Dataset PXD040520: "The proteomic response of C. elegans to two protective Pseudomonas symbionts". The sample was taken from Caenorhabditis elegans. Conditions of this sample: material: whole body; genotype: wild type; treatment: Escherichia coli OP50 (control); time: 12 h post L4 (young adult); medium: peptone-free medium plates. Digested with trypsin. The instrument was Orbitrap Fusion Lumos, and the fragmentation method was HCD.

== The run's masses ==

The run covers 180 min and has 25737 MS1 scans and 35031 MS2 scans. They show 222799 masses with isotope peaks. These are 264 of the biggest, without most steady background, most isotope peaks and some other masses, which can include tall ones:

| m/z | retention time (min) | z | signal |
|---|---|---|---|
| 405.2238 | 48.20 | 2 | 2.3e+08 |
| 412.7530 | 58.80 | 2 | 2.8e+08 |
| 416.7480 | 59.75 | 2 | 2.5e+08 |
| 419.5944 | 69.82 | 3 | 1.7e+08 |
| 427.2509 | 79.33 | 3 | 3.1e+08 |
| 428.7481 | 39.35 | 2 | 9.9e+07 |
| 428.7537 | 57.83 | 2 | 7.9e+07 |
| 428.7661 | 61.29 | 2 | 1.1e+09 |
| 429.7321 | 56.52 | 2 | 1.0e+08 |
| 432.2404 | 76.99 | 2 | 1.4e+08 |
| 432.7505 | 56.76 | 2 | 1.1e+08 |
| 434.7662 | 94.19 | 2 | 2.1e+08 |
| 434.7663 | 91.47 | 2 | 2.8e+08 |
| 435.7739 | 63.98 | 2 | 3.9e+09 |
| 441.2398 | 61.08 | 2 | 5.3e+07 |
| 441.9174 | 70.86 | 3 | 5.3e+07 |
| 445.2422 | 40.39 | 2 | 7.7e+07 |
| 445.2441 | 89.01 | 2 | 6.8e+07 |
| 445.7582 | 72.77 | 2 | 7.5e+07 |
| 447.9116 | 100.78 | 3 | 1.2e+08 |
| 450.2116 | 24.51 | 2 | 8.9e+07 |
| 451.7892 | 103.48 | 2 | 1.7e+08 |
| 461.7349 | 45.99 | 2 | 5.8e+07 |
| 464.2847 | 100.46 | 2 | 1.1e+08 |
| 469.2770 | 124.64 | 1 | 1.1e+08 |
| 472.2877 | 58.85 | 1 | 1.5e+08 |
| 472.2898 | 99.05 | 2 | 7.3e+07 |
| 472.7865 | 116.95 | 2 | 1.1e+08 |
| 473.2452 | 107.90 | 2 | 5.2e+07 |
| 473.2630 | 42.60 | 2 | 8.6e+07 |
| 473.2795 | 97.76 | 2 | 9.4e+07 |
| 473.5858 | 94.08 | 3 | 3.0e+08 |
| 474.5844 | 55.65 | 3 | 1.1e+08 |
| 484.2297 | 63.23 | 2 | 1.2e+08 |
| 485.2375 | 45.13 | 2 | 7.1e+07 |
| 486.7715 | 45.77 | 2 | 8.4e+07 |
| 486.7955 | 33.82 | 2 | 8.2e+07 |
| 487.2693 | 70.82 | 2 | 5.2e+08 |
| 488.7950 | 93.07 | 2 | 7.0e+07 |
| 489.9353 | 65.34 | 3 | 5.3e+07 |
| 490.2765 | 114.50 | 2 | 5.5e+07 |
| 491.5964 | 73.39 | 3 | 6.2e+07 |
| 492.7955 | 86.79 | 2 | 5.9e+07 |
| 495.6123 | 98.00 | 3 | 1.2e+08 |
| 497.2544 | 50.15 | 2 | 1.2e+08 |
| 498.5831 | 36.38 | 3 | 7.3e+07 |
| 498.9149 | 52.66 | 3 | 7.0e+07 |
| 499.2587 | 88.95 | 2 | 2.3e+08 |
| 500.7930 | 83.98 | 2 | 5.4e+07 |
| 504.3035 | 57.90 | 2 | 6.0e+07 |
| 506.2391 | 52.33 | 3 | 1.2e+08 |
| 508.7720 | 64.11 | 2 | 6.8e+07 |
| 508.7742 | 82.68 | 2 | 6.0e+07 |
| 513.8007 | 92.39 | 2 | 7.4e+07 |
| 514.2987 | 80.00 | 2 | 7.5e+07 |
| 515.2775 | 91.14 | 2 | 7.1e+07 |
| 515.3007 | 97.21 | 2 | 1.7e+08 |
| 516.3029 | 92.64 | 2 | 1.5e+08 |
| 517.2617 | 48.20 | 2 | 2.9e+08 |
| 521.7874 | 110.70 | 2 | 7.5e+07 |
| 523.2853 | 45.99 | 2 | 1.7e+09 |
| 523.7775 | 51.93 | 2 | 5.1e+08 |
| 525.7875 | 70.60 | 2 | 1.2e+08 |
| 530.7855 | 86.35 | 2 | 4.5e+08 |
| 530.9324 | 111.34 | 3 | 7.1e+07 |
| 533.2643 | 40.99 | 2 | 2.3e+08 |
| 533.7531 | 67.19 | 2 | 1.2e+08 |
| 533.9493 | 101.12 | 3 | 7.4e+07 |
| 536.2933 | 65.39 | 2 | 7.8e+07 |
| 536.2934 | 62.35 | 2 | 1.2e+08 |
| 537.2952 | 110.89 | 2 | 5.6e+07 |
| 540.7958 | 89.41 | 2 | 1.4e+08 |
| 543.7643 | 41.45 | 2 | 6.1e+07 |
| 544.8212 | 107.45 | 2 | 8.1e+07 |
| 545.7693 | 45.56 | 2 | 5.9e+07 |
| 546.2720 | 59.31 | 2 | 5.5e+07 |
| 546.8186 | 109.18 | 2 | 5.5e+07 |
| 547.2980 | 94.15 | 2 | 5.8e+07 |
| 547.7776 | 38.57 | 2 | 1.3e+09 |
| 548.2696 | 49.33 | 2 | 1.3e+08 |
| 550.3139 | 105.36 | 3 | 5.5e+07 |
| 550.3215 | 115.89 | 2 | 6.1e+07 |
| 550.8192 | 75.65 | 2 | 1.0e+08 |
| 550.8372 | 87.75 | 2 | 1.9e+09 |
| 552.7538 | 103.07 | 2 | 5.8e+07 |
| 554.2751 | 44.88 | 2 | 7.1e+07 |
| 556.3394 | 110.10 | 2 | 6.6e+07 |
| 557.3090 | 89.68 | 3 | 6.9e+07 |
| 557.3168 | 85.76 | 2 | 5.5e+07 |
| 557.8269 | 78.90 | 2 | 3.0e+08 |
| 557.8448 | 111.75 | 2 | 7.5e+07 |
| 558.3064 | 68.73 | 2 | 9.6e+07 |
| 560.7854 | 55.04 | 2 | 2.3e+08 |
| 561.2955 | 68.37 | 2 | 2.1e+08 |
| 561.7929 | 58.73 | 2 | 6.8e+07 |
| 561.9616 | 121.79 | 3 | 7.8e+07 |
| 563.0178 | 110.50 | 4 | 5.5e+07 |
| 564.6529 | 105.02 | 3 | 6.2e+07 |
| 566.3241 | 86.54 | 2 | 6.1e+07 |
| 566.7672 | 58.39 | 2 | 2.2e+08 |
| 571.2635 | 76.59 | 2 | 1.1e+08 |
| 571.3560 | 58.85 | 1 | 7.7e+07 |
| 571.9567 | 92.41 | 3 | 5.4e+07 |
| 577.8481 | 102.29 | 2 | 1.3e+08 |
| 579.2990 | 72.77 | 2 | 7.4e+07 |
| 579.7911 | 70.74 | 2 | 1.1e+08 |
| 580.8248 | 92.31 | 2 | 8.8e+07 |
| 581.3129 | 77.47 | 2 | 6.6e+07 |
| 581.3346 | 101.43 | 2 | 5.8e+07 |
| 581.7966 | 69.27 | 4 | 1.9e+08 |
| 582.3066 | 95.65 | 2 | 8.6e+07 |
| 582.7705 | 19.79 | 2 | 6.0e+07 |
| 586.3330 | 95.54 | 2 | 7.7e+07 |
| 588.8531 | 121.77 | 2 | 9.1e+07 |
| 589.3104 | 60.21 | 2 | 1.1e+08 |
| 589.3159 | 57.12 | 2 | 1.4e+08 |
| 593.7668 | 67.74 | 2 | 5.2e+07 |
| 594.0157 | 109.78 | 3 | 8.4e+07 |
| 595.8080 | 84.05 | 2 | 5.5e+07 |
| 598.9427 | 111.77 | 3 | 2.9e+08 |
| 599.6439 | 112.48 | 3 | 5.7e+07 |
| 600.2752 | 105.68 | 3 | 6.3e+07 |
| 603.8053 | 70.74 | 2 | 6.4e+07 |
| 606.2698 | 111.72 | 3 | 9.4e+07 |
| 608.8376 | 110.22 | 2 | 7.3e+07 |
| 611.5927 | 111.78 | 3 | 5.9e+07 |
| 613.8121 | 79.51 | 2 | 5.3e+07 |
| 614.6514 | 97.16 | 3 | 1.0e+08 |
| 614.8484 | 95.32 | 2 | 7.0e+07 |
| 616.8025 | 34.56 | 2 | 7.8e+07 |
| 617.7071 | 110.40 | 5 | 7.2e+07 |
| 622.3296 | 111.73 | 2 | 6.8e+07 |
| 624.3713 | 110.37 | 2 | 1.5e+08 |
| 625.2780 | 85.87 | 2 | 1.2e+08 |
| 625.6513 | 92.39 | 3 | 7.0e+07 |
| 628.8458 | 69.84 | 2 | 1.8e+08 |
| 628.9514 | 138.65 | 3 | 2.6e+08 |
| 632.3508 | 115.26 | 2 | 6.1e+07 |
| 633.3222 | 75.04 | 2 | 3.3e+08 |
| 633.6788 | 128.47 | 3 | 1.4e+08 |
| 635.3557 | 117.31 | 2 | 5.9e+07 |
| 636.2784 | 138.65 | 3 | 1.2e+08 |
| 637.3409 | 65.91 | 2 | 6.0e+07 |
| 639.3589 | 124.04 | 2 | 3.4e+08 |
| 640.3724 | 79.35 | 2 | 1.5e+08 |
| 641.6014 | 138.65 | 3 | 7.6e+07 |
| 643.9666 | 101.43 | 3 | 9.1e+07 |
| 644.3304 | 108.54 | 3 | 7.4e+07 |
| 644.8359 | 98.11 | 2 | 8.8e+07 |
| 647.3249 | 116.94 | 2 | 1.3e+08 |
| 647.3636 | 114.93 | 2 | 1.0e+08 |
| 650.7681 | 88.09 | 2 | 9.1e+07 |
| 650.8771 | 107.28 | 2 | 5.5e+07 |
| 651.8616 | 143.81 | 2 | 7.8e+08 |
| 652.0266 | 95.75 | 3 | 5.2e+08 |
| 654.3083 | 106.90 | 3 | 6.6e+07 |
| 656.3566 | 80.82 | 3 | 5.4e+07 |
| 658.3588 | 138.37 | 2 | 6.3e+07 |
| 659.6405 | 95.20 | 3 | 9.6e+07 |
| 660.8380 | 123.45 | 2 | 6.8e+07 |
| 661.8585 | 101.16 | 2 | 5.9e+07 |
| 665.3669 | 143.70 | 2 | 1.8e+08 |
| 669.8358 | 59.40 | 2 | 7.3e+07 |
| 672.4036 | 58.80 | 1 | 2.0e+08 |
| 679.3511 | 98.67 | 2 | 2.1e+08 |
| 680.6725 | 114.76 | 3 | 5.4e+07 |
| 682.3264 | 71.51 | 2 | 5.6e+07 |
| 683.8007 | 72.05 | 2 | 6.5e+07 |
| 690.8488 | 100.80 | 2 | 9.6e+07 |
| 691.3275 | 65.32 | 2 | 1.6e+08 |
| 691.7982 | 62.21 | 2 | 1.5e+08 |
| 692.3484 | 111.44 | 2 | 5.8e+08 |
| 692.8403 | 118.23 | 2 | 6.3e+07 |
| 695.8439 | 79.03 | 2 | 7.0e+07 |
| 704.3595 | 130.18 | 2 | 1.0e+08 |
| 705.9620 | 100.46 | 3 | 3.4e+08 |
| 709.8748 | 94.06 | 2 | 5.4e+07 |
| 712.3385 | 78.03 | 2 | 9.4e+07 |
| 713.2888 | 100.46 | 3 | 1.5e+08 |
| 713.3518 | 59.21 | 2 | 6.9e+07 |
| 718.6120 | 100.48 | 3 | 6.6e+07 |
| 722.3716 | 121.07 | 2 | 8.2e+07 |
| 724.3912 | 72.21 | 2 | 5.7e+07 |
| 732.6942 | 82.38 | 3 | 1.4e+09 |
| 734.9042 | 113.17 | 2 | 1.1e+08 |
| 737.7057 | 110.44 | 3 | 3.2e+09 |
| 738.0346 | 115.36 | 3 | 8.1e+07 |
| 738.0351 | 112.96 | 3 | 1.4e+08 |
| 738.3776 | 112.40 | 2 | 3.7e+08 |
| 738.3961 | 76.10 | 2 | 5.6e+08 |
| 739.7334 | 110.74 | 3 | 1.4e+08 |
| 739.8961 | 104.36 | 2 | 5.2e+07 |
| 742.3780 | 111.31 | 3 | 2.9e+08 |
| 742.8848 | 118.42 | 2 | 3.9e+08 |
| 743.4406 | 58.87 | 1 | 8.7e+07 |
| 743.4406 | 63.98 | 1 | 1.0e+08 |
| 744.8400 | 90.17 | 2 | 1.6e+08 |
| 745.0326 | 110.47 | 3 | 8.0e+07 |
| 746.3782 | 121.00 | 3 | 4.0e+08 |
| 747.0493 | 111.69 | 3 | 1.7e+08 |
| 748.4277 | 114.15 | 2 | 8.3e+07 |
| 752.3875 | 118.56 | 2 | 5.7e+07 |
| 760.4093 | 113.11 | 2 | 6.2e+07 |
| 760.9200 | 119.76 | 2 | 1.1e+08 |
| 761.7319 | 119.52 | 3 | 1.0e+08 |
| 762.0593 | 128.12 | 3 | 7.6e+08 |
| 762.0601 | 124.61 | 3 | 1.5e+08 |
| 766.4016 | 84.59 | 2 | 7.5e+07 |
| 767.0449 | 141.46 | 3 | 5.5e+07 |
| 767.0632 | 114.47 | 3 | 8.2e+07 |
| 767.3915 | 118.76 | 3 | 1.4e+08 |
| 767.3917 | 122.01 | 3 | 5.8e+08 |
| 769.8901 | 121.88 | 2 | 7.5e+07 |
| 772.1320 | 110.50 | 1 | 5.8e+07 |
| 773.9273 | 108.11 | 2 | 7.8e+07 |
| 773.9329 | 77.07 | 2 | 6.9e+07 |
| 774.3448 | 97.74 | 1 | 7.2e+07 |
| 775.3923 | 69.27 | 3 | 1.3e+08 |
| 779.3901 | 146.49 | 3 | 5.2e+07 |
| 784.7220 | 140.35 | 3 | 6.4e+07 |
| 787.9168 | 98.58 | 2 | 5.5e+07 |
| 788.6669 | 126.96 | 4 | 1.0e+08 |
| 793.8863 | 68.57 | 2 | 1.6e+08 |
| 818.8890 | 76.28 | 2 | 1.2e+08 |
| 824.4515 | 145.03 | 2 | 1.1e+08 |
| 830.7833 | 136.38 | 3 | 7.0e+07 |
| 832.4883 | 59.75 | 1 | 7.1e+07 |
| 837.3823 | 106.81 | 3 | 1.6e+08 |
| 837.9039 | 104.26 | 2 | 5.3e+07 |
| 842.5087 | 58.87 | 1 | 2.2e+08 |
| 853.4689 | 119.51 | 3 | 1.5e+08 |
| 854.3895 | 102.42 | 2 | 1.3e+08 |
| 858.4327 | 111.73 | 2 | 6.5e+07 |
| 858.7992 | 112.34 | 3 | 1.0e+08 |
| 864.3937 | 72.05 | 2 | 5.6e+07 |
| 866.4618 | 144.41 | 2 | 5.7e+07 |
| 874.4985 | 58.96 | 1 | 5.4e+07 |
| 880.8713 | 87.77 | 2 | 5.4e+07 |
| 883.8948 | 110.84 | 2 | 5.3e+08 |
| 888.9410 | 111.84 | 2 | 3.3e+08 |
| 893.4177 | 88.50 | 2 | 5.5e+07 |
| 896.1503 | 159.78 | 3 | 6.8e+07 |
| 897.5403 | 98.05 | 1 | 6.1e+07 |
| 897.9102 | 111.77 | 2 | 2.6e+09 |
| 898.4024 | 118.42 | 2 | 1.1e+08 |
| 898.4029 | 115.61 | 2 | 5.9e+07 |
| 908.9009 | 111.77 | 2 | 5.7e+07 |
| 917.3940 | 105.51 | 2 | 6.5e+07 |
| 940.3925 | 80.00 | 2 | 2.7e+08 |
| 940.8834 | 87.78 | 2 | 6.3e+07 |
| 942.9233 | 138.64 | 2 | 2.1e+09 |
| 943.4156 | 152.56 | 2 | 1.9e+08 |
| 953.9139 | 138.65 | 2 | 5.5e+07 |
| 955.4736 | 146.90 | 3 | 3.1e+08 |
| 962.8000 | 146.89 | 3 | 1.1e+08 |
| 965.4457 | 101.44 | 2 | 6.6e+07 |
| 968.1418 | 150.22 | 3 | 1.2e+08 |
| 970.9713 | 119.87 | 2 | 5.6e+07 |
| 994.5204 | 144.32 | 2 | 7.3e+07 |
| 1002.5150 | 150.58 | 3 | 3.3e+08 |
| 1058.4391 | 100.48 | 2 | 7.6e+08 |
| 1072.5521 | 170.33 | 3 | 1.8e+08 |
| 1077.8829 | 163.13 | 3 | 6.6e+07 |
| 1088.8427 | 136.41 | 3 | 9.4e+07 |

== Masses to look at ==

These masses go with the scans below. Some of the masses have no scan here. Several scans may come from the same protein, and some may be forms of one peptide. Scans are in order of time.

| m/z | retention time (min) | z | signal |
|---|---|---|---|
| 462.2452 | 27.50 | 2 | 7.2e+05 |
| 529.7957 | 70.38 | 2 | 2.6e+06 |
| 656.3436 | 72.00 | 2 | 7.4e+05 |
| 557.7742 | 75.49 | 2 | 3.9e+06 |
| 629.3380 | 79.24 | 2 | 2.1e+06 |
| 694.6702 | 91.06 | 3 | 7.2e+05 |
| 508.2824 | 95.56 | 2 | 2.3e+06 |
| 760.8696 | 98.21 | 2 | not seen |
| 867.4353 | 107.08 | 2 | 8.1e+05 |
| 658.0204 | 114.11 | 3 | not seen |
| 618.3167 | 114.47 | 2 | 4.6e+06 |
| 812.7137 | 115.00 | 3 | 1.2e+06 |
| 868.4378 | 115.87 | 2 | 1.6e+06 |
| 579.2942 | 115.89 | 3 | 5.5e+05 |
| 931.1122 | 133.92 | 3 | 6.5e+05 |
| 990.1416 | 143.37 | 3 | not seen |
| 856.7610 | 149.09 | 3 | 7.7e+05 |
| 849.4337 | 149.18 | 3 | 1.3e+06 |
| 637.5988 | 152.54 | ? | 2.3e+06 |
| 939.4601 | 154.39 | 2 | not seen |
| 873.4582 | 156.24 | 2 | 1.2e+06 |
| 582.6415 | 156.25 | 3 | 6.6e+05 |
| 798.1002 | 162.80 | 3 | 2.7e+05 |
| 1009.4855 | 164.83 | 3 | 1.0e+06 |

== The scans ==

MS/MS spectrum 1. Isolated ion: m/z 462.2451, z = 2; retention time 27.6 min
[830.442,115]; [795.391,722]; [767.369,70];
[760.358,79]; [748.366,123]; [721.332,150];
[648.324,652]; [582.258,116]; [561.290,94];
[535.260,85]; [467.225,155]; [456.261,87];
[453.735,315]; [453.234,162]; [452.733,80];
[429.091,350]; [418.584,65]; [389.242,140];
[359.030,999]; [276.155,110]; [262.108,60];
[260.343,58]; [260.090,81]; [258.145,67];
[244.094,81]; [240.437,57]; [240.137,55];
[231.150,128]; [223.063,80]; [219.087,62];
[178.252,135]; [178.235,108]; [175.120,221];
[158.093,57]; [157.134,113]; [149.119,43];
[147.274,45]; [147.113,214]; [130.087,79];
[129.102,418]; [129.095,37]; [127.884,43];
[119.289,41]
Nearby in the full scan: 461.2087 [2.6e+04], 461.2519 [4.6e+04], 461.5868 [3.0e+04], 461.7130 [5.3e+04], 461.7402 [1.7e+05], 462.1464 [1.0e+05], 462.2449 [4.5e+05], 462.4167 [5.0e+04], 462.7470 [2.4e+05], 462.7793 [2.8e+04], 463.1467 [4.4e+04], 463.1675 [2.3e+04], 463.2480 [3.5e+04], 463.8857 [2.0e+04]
Suggested sequence: KFSGDLEK
Probability correct: 99%
What each peak is:
y1-H2O: 129.10
y1-NH3: 130.09
y1: 147.11
y2-H2O: 258.15
int(SGD): 260.09
y2: 276.16
y3: 389.24
parent-H2O 2+: 453.23
parent-NH3 2+: 453.74
b5: 535.26
y5: 561.29
b6: 648.32
b7-NH3: 760.36
y7: 795.39

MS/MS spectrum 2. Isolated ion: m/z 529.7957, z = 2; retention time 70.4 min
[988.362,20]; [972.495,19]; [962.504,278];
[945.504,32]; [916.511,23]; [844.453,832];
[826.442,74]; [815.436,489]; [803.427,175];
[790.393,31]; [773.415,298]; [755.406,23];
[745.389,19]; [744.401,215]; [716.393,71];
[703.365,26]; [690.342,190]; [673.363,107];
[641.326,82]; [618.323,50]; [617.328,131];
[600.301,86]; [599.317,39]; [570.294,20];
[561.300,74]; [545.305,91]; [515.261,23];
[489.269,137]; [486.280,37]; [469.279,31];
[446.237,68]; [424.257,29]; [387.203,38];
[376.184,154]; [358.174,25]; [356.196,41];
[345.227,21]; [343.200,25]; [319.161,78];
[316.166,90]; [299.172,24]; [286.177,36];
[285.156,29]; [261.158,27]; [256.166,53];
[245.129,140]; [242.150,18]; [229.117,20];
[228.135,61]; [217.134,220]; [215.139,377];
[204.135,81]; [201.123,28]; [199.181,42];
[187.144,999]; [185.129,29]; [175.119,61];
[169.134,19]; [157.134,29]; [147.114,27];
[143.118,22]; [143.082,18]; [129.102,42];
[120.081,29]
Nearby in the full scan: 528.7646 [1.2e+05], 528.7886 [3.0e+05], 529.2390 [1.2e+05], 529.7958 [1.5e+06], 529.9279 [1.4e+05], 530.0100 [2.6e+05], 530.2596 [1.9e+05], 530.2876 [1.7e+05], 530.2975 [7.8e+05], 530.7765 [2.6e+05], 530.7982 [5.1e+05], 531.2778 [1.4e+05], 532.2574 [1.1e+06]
Suggested sequence: TLAGVQLGN(deam)GK
Probability correct: 99%
What each peak is:
y1-H2O: 129.10
y1: 147.11
int(LA-CO): 157.13
int(LA): 185.13
a2: 187.14
y2: 204.14
b2: 215.14
int(VQ): 228.14
int(QL): 242.15
int(GVQ): 285.16
b3: 286.18
int(QLG): 299.17
y3: 319.16
b4: 343.20
int(AGVQ): 356.20
y4-H2O: 358.17
y4: 376.18
b5-H2O: 424.26
y5: 489.27
y6-NH3: 600.30
y6: 617.33
y7: 716.39
y8: 773.42
y9: 844.45

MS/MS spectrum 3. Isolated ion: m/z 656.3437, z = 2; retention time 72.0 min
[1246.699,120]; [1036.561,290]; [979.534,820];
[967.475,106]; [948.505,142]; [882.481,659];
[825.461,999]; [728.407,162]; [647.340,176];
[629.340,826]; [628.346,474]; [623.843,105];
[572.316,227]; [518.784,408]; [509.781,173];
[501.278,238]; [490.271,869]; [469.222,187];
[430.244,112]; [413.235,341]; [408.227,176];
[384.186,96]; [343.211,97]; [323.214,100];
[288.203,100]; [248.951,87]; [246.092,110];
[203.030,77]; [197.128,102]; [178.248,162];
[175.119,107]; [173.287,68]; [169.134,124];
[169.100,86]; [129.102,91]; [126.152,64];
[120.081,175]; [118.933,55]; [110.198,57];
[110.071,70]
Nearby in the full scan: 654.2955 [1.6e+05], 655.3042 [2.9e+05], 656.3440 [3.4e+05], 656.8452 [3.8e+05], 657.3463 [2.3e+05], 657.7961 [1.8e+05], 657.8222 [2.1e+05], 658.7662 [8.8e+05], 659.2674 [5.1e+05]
Suggested sequence: AGFGPGPVGAASAPR
Probability correct: 99%
What each peak is:
F immonium: 120.08
int(PV-CO): 169.13
y1: 175.12
int(PV): 197.13
y3: 343.21
int(PGPVG): 408.23
y9 2+: 413.24
y4: 430.24
b6-H2O: 469.22
y11 2+: 490.27
y5: 501.28
y12-H2O 2+: 509.78
y12 2+: 518.78
y6: 572.32
y7: 629.34
parent-H2O 2+: 647.34
y8: 728.41
y9: 825.46
y10: 882.48
y11: 979.53
y12: 1036.56

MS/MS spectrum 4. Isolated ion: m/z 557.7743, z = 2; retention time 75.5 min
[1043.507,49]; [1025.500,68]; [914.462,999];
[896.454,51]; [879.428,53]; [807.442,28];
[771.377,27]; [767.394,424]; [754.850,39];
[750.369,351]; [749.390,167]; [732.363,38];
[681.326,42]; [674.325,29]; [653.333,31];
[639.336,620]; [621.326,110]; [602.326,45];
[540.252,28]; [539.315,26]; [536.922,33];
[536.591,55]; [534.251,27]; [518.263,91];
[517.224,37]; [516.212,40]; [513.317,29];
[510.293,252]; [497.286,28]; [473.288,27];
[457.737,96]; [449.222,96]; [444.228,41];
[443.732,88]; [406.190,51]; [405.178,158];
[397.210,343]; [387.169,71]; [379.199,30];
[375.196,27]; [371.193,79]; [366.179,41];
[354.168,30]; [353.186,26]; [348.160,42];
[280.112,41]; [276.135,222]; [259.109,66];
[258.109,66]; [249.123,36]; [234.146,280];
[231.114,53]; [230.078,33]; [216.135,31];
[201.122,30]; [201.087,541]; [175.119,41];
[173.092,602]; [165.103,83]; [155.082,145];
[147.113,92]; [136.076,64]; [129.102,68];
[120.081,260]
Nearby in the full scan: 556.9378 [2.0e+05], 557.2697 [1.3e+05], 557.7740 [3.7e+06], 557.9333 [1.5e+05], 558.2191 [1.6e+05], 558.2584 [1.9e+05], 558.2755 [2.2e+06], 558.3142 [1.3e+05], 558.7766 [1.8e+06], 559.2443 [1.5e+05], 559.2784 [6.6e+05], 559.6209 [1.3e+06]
Suggested sequence: AEFQELYSK
Probability correct: 99%
What each peak is:
F immonium: 120.08
y1-H2O: 129.10
Y immonium: 136.08
y1: 147.11
a2: 173.09
b2: 201.09
y2-H2O: 216.14
y2: 234.15
int(QE): 258.11
int(FQ): 276.14
b3: 348.16
int(QEL-H2O): 353.19
int(QEL): 371.19
y6-H2O 2+: 375.20
y3-H2O: 379.20
int(EFQ-H2O): 387.17
y3: 397.21
int(EFQ): 405.18
y7-NH3 2+: 449.22
y7 2+: 457.74
y4: 510.29
int(FQEL): 518.26
y5-H2O: 621.33
y5: 639.34
y6-H2O: 749.39
y6-NH3: 750.37
y6: 767.39
y7-H2O: 896.45
y7: 914.46
y8-H2O: 1025.50
y8: 1043.51

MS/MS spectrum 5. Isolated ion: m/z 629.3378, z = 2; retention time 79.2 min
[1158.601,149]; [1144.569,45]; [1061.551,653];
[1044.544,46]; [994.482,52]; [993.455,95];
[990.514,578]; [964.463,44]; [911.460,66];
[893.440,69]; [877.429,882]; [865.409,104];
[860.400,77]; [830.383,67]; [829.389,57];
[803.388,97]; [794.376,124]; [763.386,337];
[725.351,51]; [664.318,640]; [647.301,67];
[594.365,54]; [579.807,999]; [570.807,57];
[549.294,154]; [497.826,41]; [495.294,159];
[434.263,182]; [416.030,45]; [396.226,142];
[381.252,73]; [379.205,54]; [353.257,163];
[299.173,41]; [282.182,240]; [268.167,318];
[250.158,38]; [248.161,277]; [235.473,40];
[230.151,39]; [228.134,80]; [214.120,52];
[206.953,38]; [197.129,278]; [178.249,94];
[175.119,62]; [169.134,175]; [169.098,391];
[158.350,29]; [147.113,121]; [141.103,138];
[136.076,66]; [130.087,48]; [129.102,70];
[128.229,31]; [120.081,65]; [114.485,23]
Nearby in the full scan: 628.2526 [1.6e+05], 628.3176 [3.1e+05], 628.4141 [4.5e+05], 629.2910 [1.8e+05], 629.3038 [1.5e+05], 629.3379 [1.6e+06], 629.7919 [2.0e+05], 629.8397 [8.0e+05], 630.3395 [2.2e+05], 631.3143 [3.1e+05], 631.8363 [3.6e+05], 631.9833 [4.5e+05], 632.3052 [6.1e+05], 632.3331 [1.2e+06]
Suggested sequence: APVLNVTSEEAK
Probability correct: 99%
What each peak is:
y1-H2O: 129.10
y1-NH3: 130.09
a2: 141.10
y1: 147.11
b2: 169.10
int(PV-CO): 169.13
int(PV): 197.13
int(NV): 214.12
int(LN): 228.13
b3-H2O: 250.16
b3: 268.17
a4: 353.26
b4: 381.25
b5: 495.29
b6: 594.37
y6: 664.32
y7: 763.39
y8-NH3: 860.40
y8: 877.43
y9: 990.51

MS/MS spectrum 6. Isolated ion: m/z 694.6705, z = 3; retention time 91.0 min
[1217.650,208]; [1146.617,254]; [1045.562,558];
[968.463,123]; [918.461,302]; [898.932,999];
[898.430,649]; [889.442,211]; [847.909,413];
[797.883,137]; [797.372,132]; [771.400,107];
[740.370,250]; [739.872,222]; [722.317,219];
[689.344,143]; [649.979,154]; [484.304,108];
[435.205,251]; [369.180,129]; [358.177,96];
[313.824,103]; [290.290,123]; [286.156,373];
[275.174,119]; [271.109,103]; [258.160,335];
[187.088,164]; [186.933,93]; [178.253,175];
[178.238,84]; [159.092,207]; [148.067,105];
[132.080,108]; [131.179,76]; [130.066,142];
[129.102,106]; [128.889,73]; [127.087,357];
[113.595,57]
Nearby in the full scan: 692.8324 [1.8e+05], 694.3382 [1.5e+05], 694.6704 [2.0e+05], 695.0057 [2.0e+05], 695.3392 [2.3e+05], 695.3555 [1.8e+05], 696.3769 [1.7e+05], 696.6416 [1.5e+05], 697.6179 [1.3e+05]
Suggested sequence: VWTTDTC(cam)ATPRPFIC(cam)QK as its M+1 isotope
Probability correct: 99%
What each peak is:
y1-H2O: 129.10
W immonium: 159.09
a2: 258.16
y2: 275.17
b2: 286.16
y3: 435.21
y11 2+: 689.34
y12 2+: 739.87
y12 2+ 13C: 740.37
int(PRPFIC(cam)): 771.40
y13 2+: 797.37
y14 2+: 847.91
y15 2+: 898.43
y15 2+ 13C: 898.93
y8: 1045.56
y9: 1146.62
y10: 1217.65

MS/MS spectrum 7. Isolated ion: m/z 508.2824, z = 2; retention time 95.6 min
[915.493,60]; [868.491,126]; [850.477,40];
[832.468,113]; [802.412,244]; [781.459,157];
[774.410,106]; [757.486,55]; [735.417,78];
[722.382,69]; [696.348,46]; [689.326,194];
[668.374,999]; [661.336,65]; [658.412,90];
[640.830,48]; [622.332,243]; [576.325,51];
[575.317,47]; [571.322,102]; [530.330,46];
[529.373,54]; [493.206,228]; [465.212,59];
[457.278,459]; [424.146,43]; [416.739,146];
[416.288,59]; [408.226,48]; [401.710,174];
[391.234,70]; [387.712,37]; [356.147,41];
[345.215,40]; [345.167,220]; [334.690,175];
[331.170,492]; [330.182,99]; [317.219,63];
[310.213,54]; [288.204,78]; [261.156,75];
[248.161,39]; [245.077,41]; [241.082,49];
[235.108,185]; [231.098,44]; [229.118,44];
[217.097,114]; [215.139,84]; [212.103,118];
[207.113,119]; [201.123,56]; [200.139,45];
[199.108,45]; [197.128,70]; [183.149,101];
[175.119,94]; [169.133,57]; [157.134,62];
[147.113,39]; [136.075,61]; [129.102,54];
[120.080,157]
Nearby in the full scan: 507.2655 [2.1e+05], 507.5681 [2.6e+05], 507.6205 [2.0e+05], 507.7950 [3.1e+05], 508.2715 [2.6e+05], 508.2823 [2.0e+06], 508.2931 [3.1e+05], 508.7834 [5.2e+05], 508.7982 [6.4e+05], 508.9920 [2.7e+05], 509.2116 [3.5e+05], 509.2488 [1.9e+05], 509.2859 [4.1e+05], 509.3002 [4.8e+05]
Suggested sequence: FSLPNPVGGK
Probability correct: 99%
What each peak is:
F immonium: 120.08
y1-H2O: 129.10
y1: 147.11
a2: 207.11
b2-H2O: 217.10
b2: 235.11
y3: 261.16
b3-H2O: 330.18
y7 2+: 334.69
y8 2+: 391.23
int(PNPV): 408.23
y5: 457.28
y6: 571.32
y7: 668.37
y8: 781.46
y9-H2O: 850.48
y9: 868.49

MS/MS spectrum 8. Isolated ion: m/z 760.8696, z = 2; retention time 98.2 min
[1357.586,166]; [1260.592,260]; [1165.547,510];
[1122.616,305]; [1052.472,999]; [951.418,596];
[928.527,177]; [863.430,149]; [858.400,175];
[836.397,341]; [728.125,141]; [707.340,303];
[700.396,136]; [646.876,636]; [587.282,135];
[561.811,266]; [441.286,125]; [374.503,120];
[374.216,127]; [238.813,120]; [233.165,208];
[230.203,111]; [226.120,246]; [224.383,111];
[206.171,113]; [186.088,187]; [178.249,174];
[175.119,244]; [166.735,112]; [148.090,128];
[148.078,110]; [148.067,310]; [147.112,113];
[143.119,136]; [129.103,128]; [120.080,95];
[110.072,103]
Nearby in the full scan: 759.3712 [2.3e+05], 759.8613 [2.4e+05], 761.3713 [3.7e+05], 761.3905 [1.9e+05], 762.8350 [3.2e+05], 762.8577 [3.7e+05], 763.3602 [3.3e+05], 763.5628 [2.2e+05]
Suggested sequence: GLGQLTDEGFEQAR
Probability correct: 99%
What each peak is:
F immonium: 120.08
a2: 143.12
y1: 175.12
y3: 374.22
y6: 707.34
y7: 836.40
y8: 951.42
y9: 1052.47
y10: 1165.55

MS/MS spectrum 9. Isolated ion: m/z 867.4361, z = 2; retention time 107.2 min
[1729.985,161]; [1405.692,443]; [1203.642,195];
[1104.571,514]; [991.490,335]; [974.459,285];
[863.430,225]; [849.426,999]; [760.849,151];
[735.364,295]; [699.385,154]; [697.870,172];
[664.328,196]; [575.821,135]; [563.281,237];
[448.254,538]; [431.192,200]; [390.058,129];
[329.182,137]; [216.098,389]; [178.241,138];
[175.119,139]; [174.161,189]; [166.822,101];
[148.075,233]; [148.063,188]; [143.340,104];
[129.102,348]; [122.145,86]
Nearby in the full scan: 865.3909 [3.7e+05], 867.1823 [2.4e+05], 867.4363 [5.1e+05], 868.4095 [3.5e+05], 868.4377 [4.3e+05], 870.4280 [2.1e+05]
Suggested sequence: SQLSDVIQQATN(deam)SVSR
Probability correct: 99%
What each peak is:
y1: 175.12
b2: 216.10
b3: 329.18
y4: 448.25
y5: 563.28
y6: 664.33
y7: 735.36
y8: 863.43
y9-NH3: 974.46
y9: 991.49
y10: 1104.57
y11: 1203.64
y13: 1405.69

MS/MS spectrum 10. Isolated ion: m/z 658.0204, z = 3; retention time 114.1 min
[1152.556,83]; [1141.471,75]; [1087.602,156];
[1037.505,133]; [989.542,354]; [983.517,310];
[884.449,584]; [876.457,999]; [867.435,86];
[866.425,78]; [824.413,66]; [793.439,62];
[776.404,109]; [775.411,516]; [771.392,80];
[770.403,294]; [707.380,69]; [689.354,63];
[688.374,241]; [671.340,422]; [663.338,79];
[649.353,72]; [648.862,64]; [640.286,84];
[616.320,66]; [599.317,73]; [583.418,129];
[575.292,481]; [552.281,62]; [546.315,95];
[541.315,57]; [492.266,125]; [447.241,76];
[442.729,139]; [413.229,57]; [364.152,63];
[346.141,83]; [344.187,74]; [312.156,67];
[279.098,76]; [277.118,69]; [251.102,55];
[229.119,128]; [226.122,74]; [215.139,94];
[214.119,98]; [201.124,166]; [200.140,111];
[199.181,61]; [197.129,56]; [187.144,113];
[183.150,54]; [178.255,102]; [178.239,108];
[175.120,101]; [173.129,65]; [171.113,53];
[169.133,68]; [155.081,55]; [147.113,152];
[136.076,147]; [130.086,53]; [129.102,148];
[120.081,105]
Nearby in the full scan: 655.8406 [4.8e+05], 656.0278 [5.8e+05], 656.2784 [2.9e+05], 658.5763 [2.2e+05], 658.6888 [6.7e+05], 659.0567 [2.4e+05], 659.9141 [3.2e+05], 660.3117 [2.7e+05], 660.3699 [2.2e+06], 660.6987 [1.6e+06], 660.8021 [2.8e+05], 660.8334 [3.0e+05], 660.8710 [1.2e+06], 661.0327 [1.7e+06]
Suggested sequence: AGEKDAVVNVITSISNAQR
Probability correct: 99%
What each peak is:
int(AV): 171.11
int(SI-CO): 173.13
y1: 175.12
int(IT-CO): 187.14
int(IT-H2O): 197.13
int(SI): 201.12
int(VN): 214.12
int(IT): 215.14
b9 2+: 442.73
b10 2+: 492.27
y5: 575.29
b7: 671.34
y6: 688.37
b8: 770.40
y7: 775.41
b9-NH3: 867.44
y8: 876.46
b9: 884.45
b10: 983.52
y9: 989.54

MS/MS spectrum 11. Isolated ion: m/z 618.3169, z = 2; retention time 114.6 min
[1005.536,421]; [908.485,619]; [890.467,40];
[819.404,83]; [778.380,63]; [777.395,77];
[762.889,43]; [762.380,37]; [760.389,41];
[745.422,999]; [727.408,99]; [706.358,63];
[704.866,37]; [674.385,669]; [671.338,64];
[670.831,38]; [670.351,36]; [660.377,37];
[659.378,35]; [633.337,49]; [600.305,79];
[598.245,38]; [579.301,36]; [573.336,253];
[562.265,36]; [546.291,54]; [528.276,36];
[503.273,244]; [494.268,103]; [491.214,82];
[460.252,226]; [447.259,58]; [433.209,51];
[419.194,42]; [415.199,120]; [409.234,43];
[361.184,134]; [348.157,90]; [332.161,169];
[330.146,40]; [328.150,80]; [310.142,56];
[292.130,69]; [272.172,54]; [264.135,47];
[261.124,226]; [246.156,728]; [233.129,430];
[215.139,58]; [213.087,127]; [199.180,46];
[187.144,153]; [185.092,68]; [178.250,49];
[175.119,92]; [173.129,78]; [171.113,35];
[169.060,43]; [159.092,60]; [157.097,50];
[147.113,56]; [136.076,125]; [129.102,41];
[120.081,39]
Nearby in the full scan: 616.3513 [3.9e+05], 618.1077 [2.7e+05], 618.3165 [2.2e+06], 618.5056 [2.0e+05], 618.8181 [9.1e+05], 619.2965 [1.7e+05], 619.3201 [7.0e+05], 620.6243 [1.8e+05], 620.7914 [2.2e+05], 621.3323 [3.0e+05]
Suggested sequence: (ac)-TSPYATIVDAR
Probability correct: 99%
What each peak is:
Y immonium: 136.08
int(SP-CO): 157.10
y1: 175.12
int(SP): 185.09
int(TI-CO): 187.14
b2-H2O: 213.09
int(TI): 215.14
int(PY-CO): 233.13
y2: 246.16
int(PY): 261.12
b3-H2O: 310.14
b3: 328.15
int(SPY-H2O): 330.15
int(PYA): 332.16
int(SPY): 348.16
y3: 361.18
int(SPYA): 419.19
int(PYAT): 433.21
y4: 460.25
b4: 491.21
y9-H2O 2+: 494.27
y9 2+: 503.27
int(PYATI): 546.29
y5: 573.34
y6: 674.39
y7-H2O: 727.41
y7: 745.42
y8-H2O: 890.47
y8: 908.49
y9: 1005.54

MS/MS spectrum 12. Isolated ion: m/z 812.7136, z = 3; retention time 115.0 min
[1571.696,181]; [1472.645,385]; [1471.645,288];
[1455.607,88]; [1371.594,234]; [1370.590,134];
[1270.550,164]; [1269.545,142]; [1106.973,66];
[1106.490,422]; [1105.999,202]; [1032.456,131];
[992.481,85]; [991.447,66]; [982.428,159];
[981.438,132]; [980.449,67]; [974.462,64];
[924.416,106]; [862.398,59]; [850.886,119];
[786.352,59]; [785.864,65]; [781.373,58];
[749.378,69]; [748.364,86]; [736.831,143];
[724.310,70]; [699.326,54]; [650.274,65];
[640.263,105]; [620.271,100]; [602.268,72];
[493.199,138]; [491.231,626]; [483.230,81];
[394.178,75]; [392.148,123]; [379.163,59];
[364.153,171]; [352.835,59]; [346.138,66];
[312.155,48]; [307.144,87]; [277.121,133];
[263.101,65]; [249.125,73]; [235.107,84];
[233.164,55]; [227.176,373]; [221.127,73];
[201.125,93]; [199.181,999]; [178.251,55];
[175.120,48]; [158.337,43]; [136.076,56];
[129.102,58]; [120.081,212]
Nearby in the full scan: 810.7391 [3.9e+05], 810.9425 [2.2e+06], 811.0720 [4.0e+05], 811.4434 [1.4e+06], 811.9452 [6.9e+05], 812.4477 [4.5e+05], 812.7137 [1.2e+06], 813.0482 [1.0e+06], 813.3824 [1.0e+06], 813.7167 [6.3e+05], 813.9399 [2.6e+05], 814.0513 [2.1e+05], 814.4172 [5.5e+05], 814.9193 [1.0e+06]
Suggested sequence: IIFTDFEVTTYDENKEPSC(cam)K
Probability correct: 99%
What each peak is:
F immonium: 120.08
y1-H2O: 129.10
Y immonium: 136.08
a2: 199.18
int(VT): 201.13
int(FT-CO): 221.13
b2: 227.18
int(DF-CO): 235.11
int(FT): 249.13
int(DF): 263.10
int(FE): 277.12
y2: 307.14
int(FTD-H2O): 346.14
int(FTD): 364.15
int(DFE): 392.15
y3: 394.18
y4: 491.23
y5-H2O: 602.27
y5: 620.27
y6: 748.36
y13 2+: 785.86
y7: 862.40
y16 2+: 981.44
y8: 991.45
y9: 1106.49
y10: 1269.55
y10 13C: 1270.55
y11: 1370.59
y12: 1471.65
y12 13C: 1472.65

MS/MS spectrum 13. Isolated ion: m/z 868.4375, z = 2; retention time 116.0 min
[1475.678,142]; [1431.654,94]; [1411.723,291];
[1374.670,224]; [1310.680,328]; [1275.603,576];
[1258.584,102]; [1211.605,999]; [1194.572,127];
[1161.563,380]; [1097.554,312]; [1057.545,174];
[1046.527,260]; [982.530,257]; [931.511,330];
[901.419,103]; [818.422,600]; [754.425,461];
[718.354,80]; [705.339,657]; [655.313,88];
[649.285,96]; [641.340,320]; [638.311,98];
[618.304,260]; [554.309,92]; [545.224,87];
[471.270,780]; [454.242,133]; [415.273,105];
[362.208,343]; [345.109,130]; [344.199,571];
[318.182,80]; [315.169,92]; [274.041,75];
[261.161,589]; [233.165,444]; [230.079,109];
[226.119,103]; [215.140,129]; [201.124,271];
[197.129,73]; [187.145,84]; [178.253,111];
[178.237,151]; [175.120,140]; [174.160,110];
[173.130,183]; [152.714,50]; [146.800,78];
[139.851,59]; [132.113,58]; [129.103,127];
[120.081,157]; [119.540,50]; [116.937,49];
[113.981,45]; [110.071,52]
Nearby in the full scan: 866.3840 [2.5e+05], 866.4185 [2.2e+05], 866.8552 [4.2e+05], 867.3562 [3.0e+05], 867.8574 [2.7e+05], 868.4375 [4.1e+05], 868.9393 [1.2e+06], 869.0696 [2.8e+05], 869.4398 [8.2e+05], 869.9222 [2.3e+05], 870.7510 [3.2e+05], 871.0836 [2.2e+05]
Suggested sequence: FLTVNDDILSM(ox)PQAR
Probability correct: 99%
What each peak is:
F immonium: 120.08
int(TV-CO): 173.13
y1: 175.12
int(LT-CO): 187.15
int(LT-H2O): 197.13
int(TV): 201.12
int(LT): 215.14
int(PQ): 226.12
int(ND): 230.08
a2: 233.17
b2: 261.16
int(TVN): 315.17
b3-H2O: 344.20
b3: 362.21
y4-NH3: 454.24
y4: 471.27
y5-CH4SO: 554.31
y5: 618.30
y11 2+: 638.31
y6-CH4SO: 641.34
y6: 705.34
y7-CH4SO: 754.43
y7: 818.42
y8: 931.51
y9-CH4SO: 982.53
y9: 1046.53
y10: 1161.56
y11-CH4SO: 1211.61
y11-NH3: 1258.58
y11: 1275.60
y12-CH4SO: 1310.68
y12: 1374.67
y13-CH4SO: 1411.72

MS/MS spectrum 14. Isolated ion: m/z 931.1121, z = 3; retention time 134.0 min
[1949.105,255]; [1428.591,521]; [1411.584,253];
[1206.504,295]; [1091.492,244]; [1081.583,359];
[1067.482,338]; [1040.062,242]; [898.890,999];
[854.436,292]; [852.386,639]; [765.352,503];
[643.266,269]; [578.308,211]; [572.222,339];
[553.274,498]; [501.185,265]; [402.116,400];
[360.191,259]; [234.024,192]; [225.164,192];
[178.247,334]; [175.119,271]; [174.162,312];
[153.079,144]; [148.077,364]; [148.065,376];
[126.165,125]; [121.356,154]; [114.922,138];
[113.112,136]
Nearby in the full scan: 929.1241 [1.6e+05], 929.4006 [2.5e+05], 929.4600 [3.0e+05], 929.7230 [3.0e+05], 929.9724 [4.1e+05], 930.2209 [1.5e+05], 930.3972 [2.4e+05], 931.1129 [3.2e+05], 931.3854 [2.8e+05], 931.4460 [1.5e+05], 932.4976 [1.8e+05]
Suggested sequence: APVYFIYVQPAIGSGC(cam)NTSPDSAGYR as its M+1 isotope
Probability correct: 90%
What each peak is:
y1: 175.12
int(PVY): 360.19
y5: 553.27
b5: 578.31
y7: 765.35
y8: 852.39
b7: 854.44
y10: 1067.48
b9: 1081.58
y14: 1428.59

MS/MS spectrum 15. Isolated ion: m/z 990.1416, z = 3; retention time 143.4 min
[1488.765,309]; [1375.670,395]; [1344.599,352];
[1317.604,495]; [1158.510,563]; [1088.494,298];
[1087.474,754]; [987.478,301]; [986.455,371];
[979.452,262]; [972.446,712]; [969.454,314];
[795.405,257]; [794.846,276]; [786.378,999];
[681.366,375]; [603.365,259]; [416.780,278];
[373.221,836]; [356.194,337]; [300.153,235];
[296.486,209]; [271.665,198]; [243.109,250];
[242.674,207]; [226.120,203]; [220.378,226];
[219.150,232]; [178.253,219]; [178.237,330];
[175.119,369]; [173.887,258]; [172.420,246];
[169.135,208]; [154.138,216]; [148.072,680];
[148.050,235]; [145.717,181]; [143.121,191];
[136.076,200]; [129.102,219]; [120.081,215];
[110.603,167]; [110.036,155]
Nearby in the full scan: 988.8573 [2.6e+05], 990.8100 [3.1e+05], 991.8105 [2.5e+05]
Suggested sequence: GQGINPDLLNQPITYWAN(deam)GEPSNDPTR
Probability correct: 90%
What each peak is:
Y immonium: 136.08
y1: 175.12
b3: 243.11
b4: 356.19
y3: 373.22
y7: 786.38
b8: 795.41
y9: 972.45
y10: 1087.47
y11: 1158.51
y12: 1344.60

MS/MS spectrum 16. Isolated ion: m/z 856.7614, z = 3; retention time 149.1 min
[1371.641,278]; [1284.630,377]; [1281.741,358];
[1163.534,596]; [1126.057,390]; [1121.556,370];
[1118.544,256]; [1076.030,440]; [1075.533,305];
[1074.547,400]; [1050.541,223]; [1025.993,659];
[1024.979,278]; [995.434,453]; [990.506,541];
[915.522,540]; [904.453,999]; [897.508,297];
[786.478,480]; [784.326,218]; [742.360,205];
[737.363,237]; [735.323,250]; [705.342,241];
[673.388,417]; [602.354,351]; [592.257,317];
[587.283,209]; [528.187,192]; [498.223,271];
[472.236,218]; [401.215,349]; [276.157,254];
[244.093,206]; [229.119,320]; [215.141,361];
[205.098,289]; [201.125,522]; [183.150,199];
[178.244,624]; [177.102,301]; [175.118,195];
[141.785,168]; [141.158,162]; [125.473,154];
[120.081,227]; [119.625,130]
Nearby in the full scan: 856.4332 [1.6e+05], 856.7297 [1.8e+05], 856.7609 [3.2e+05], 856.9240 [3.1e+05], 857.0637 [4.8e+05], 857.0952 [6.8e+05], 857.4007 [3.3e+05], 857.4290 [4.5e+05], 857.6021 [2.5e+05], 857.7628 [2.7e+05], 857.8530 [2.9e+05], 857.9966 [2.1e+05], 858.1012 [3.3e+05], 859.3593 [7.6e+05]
Suggested sequence: GFITVNEPITDEDSLELALNVEK and a sodium ion in place of a proton (+21.982 Da), position not fixed by the fragments
Probability correct: 40%
Other possibilities: anything else (60%)
What each peak is:
F immonium: 120.08
a2: 177.10
b2: 205.10
y2: 276.16
b4-H2O: 401.22
y4-NH3: 472.24
y5: 602.35
y6: 673.39
y7: 786.48
y8-H2O: 897.51
y16 2+: 904.45
y8: 915.52
y18 2+: 1025.99
y19 2+: 1075.53
y19 2+ 13C: 1076.03
y20 2+: 1126.06

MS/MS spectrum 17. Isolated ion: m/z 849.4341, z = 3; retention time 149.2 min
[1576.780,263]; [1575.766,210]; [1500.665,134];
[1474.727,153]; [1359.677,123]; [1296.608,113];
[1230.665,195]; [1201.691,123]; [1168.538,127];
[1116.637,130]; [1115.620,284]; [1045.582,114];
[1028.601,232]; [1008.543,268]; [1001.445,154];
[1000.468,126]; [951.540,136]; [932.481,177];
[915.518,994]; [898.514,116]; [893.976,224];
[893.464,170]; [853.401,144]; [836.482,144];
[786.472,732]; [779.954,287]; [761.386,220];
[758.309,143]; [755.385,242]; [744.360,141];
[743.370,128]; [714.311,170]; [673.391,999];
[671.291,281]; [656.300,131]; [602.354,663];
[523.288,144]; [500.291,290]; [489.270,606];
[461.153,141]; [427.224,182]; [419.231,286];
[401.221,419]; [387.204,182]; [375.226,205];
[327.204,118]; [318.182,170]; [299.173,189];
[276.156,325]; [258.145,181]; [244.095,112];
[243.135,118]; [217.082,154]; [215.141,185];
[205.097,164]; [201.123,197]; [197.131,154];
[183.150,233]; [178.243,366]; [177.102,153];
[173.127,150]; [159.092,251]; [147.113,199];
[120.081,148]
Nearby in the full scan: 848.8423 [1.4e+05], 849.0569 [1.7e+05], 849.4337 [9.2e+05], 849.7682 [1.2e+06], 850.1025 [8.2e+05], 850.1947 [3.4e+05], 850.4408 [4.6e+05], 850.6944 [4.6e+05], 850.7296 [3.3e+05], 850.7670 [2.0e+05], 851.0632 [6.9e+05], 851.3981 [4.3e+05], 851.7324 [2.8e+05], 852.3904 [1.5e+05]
Suggested sequence: GFITVNEPITDEDSLELALNVEK
Probability correct: 99%
What each peak is:
F immonium: 120.08
y1: 147.11
int(TV-CO): 173.13
a2: 177.10
int(IT-H2O): 197.13
int(TV): 201.12
b2: 205.10
int(IT): 215.14
int(TD): 217.08
int(LE): 243.14
int(NE): 244.10
y2-H2O: 258.15
y2: 276.16
int(ALN): 299.17
b3: 318.18
int(LNV): 327.20
y3: 375.23
b4-H2O: 401.22
b4: 419.23
int(TDED): 461.15
y4: 489.27
b5-H2O: 500.29
y5: 602.35
int(PITDED): 671.29
y6: 673.39
b7-H2O: 743.37
b7-NH3: 744.36
b7: 761.39
y7: 786.47
y16 2+: 893.46
y8: 915.52
y9: 1028.60
y10: 1115.62
y11: 1230.67
y13: 1474.73
y14: 1575.77
y14 13C: 1576.78

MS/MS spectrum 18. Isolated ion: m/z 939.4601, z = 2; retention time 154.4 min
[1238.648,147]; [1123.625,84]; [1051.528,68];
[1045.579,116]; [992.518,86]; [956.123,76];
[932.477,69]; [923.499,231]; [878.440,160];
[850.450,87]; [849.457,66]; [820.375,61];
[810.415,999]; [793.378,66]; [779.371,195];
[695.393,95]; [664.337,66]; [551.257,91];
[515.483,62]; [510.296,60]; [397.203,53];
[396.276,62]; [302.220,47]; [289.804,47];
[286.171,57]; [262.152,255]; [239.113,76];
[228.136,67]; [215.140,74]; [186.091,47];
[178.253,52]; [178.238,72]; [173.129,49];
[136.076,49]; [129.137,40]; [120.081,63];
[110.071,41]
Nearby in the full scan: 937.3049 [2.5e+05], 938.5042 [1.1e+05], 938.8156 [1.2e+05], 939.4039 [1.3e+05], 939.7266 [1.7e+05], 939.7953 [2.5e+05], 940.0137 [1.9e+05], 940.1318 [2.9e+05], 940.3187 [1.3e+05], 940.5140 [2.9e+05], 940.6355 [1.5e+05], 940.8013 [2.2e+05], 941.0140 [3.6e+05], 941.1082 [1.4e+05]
Suggested sequence: no reliable match

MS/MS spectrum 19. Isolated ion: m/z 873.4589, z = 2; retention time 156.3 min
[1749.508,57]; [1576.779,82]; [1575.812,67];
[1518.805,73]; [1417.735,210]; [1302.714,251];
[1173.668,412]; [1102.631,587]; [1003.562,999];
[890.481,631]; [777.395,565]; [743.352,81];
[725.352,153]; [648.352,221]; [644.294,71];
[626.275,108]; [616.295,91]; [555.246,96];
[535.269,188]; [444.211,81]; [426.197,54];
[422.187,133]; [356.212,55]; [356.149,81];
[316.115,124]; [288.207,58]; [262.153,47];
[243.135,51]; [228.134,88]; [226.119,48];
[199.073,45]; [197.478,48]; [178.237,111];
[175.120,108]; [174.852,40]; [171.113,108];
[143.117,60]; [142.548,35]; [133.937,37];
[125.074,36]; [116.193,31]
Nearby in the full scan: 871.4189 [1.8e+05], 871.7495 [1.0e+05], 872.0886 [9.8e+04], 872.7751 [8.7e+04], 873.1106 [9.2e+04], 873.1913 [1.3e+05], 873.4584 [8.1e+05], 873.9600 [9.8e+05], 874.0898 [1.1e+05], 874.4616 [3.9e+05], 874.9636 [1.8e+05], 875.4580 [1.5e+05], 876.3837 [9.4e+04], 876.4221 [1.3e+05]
Suggested sequence: GLGTDEAVLIEILC(cam)SR
Probability correct: 99%
What each peak is:
a2: 143.12
b2: 171.11
y1: 175.12
b3: 228.13
int(IE): 243.14
y2: 262.15
int(DEA): 316.12
y3: 422.19
b5-H2O: 426.20
b5: 444.21
y4: 535.27
b6-H2O: 555.25
a7: 616.30
b7-H2O: 626.28
b7: 644.29
y5: 648.35
b8-H2O: 725.35
b8: 743.35
y6: 777.40
y7: 890.48
y8: 1003.56
y9: 1102.63
y10: 1173.67
y11: 1302.71
y12: 1417.74
y13: 1518.81
y14: 1575.81

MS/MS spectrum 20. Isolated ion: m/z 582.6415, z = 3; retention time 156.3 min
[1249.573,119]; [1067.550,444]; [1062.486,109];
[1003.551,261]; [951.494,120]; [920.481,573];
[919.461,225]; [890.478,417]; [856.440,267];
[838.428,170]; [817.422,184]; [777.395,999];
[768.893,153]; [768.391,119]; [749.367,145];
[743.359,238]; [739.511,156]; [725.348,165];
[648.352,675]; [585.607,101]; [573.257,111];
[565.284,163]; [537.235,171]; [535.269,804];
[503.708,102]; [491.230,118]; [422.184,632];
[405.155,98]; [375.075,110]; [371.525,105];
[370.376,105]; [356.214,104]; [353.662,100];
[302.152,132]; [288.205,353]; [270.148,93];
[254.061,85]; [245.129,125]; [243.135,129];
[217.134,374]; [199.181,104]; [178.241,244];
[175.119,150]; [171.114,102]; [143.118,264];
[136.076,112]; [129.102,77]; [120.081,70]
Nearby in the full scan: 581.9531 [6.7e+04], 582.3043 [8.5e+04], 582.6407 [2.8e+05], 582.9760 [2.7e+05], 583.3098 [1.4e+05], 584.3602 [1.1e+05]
Same neutral mass as scan 19, at another charge and at about the same time. Shared peaks include that scan's b8, y1, y3, y4, y5, y6, y7 and y8.
Suggested sequence: GLGTDEAVLIEILC(cam)SR
Probability correct: 99%
What each peak is:
a2: 143.12
b2: 171.11
y1: 175.12
int(IE): 243.14
y2-NH3: 245.13
y3-NH3: 405.16
y3: 422.18
y4: 535.27
b6: 573.26
y5: 648.35
b8-H2O: 725.35
b8: 743.36
y6: 777.40
b9-H2O: 838.43
b9: 856.44
y7: 890.48
y8: 1003.55

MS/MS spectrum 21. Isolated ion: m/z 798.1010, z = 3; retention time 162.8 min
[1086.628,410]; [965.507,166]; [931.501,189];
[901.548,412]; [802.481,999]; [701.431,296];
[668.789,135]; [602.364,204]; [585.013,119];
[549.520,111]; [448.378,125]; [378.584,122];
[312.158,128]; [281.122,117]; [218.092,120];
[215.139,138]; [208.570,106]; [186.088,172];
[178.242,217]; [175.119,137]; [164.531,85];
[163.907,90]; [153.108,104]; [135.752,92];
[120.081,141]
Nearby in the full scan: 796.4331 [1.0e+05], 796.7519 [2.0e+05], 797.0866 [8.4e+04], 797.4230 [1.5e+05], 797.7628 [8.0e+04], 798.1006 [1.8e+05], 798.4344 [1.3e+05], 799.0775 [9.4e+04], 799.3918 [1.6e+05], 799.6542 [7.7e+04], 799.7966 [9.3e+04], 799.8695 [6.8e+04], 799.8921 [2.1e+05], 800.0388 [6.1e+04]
Suggested sequence: GQLQYVEIFDIGQVTVTNVLR
Probability correct: 90%
What each peak is:
F immonium: 120.08
y1: 175.12
b2: 186.09
y5: 602.36
y6: 701.43
y7: 802.48
y8: 901.55
y10: 1086.63

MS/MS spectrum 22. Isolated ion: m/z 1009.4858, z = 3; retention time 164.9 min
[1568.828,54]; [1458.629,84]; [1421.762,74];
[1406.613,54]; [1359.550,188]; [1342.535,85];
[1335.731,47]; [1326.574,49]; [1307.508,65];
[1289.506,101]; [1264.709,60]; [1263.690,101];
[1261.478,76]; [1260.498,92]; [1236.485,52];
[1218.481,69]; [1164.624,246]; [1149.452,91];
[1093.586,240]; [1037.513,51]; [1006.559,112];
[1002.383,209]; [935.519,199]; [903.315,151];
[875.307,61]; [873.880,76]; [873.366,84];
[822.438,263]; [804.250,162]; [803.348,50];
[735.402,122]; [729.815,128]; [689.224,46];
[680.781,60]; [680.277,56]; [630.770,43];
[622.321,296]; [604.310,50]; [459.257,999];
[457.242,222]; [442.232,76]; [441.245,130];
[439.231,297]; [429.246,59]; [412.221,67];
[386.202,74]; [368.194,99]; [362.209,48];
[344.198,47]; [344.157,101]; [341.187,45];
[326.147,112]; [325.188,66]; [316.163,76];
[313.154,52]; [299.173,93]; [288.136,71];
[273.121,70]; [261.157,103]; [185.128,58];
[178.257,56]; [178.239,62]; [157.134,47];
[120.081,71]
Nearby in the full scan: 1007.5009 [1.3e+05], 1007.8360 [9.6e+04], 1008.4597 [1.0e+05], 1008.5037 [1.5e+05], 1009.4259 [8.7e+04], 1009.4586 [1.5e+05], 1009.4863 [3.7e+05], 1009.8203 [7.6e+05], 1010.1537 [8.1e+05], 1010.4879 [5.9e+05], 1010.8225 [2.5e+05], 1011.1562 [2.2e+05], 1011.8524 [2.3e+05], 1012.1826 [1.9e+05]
Suggested sequence: AINSAPSDGGC(cam)DDVVFSAVASALSLYPTNK
Probability correct: 99%
What each peak is:
F immonium: 120.08
a2: 157.13
b2: 185.13
y2: 261.16
int(NSA): 273.12
b3: 299.17
int(PTN): 313.15
y3-H2O: 344.20
y3: 362.21
b4-H2O: 368.19
b4: 386.20
a5: 429.25
b5-H2O: 439.23
y4-H2O: 441.25
y4-NH3: 442.23
b5: 457.24
y4: 459.26
y5-H2O: 604.31
y5: 622.32
y6: 735.40
y7: 822.44
y8: 935.52
y9: 1006.56
y10: 1093.59
y11: 1164.62
b13: 1260.50
y12: 1263.69
b14-NH3: 1342.54
b14: 1359.55
y14: 1421.76
b15: 1458.63
y15: 1568.83

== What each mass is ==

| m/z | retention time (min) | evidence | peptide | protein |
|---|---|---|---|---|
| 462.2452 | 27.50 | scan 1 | KFSGDLEK | nex-1 |
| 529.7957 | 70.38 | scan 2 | TLAGVQLGN(deam)GK | dct-18 |
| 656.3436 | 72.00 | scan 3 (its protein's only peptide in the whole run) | AGFGPGPVGAASAPR | fipp-1 (rests on one peptide) |
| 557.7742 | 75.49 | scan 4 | AEFQELYSK | nex-1 |
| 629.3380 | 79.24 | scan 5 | APVLNVTSEEAK | acp-1 |
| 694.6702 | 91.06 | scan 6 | VWTTDTC(cam)ATPRPFIC(cam)QK as its M+1 isotope | hrg-11.2 |
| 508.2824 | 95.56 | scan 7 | FSLPNPVGGK | hrg-11.2 |
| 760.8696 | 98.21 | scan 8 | GLGQLTDEGFEQAR | acp-1 |
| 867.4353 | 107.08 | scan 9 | SQLSDVIQQATN(deam)SVSR | hrg-11.2 |
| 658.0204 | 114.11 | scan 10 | AGEKDAVVNVITSISNAQR | nex-1 |
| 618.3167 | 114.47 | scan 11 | (ac)-TSPYATIVDAR | nex-1 |
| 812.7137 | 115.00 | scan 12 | IIFTDFEVTTYDENKEPSC(cam)K | dct-18 |
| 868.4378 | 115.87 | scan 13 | FLTVNDDILSM(ox)PQAR | hrg-11.2 |
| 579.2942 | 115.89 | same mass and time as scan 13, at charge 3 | FLTVNDDILSM(ox)PQAR | hrg-11.2 |
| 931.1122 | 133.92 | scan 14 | APVYFIYVQPAIGSGC(cam)NTSPDSAGYR as its M+1 isotope | hrg-11.2 |
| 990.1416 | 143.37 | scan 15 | GQGINPDLLNQPITYWAN(deam)GEPSNDPTR | hrg-11.2 |
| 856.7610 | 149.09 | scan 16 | GFITVNEPITDEDSLELALNVEK and a sodium ion in place of a proton (+21.982 Da), position not fixed by the fragments (only a guess) | dct-18, if the peptide is right |
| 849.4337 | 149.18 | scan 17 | GFITVNEPITDEDSLELALNVEK | dct-18 |
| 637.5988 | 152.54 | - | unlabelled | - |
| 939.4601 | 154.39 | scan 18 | unlabelled | - |
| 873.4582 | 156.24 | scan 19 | GLGTDEAVLIEILC(cam)SR | nex-1 |
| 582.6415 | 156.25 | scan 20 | GLGTDEAVLIEILC(cam)SR | nex-1 |
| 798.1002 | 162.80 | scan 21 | GQLQYVEIFDIGQVTVTNVLR | hrg-11.2 |
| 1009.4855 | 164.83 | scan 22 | AINSAPSDGGC(cam)DDVVFSAVASALSLYPTNK | hrg-11.2 |

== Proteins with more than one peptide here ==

- Scans 1, 4, 10, 11, 19 and 20: 5 peptides of Annexin (nex-1, G5EEA8). These scans cover residues 2-12, 29-47, 69-76, 99-114 and 284-292 of its 322 residues.
- Scans 2, 12 and 17: 3 peptides of DAF-16/FOXO Controlled, germline Tumor affecting (dct-18, O62277). These scans cover residues 39-58, 75-97 and 181-191 of its 223 residues. Scan 16 may belong here too.
- Scans 5 and 8: 2 peptides of Putative acid phosphatase 1 (acp-1, Q23534). These scans cover residues 33-44 and 50-63 of its 426 residues.
- Scans 6, 7, 9, 13, 14, 15, 21 and 22: 8 peptides of C-type LECtin (hrg-11.2, Q19853). These scans cover residues 432-447, 491-520, 549-574, 1195-1209, 1257-1283, 1298-1314, 1844-1853 and 1888-1908 of its 2229 residues.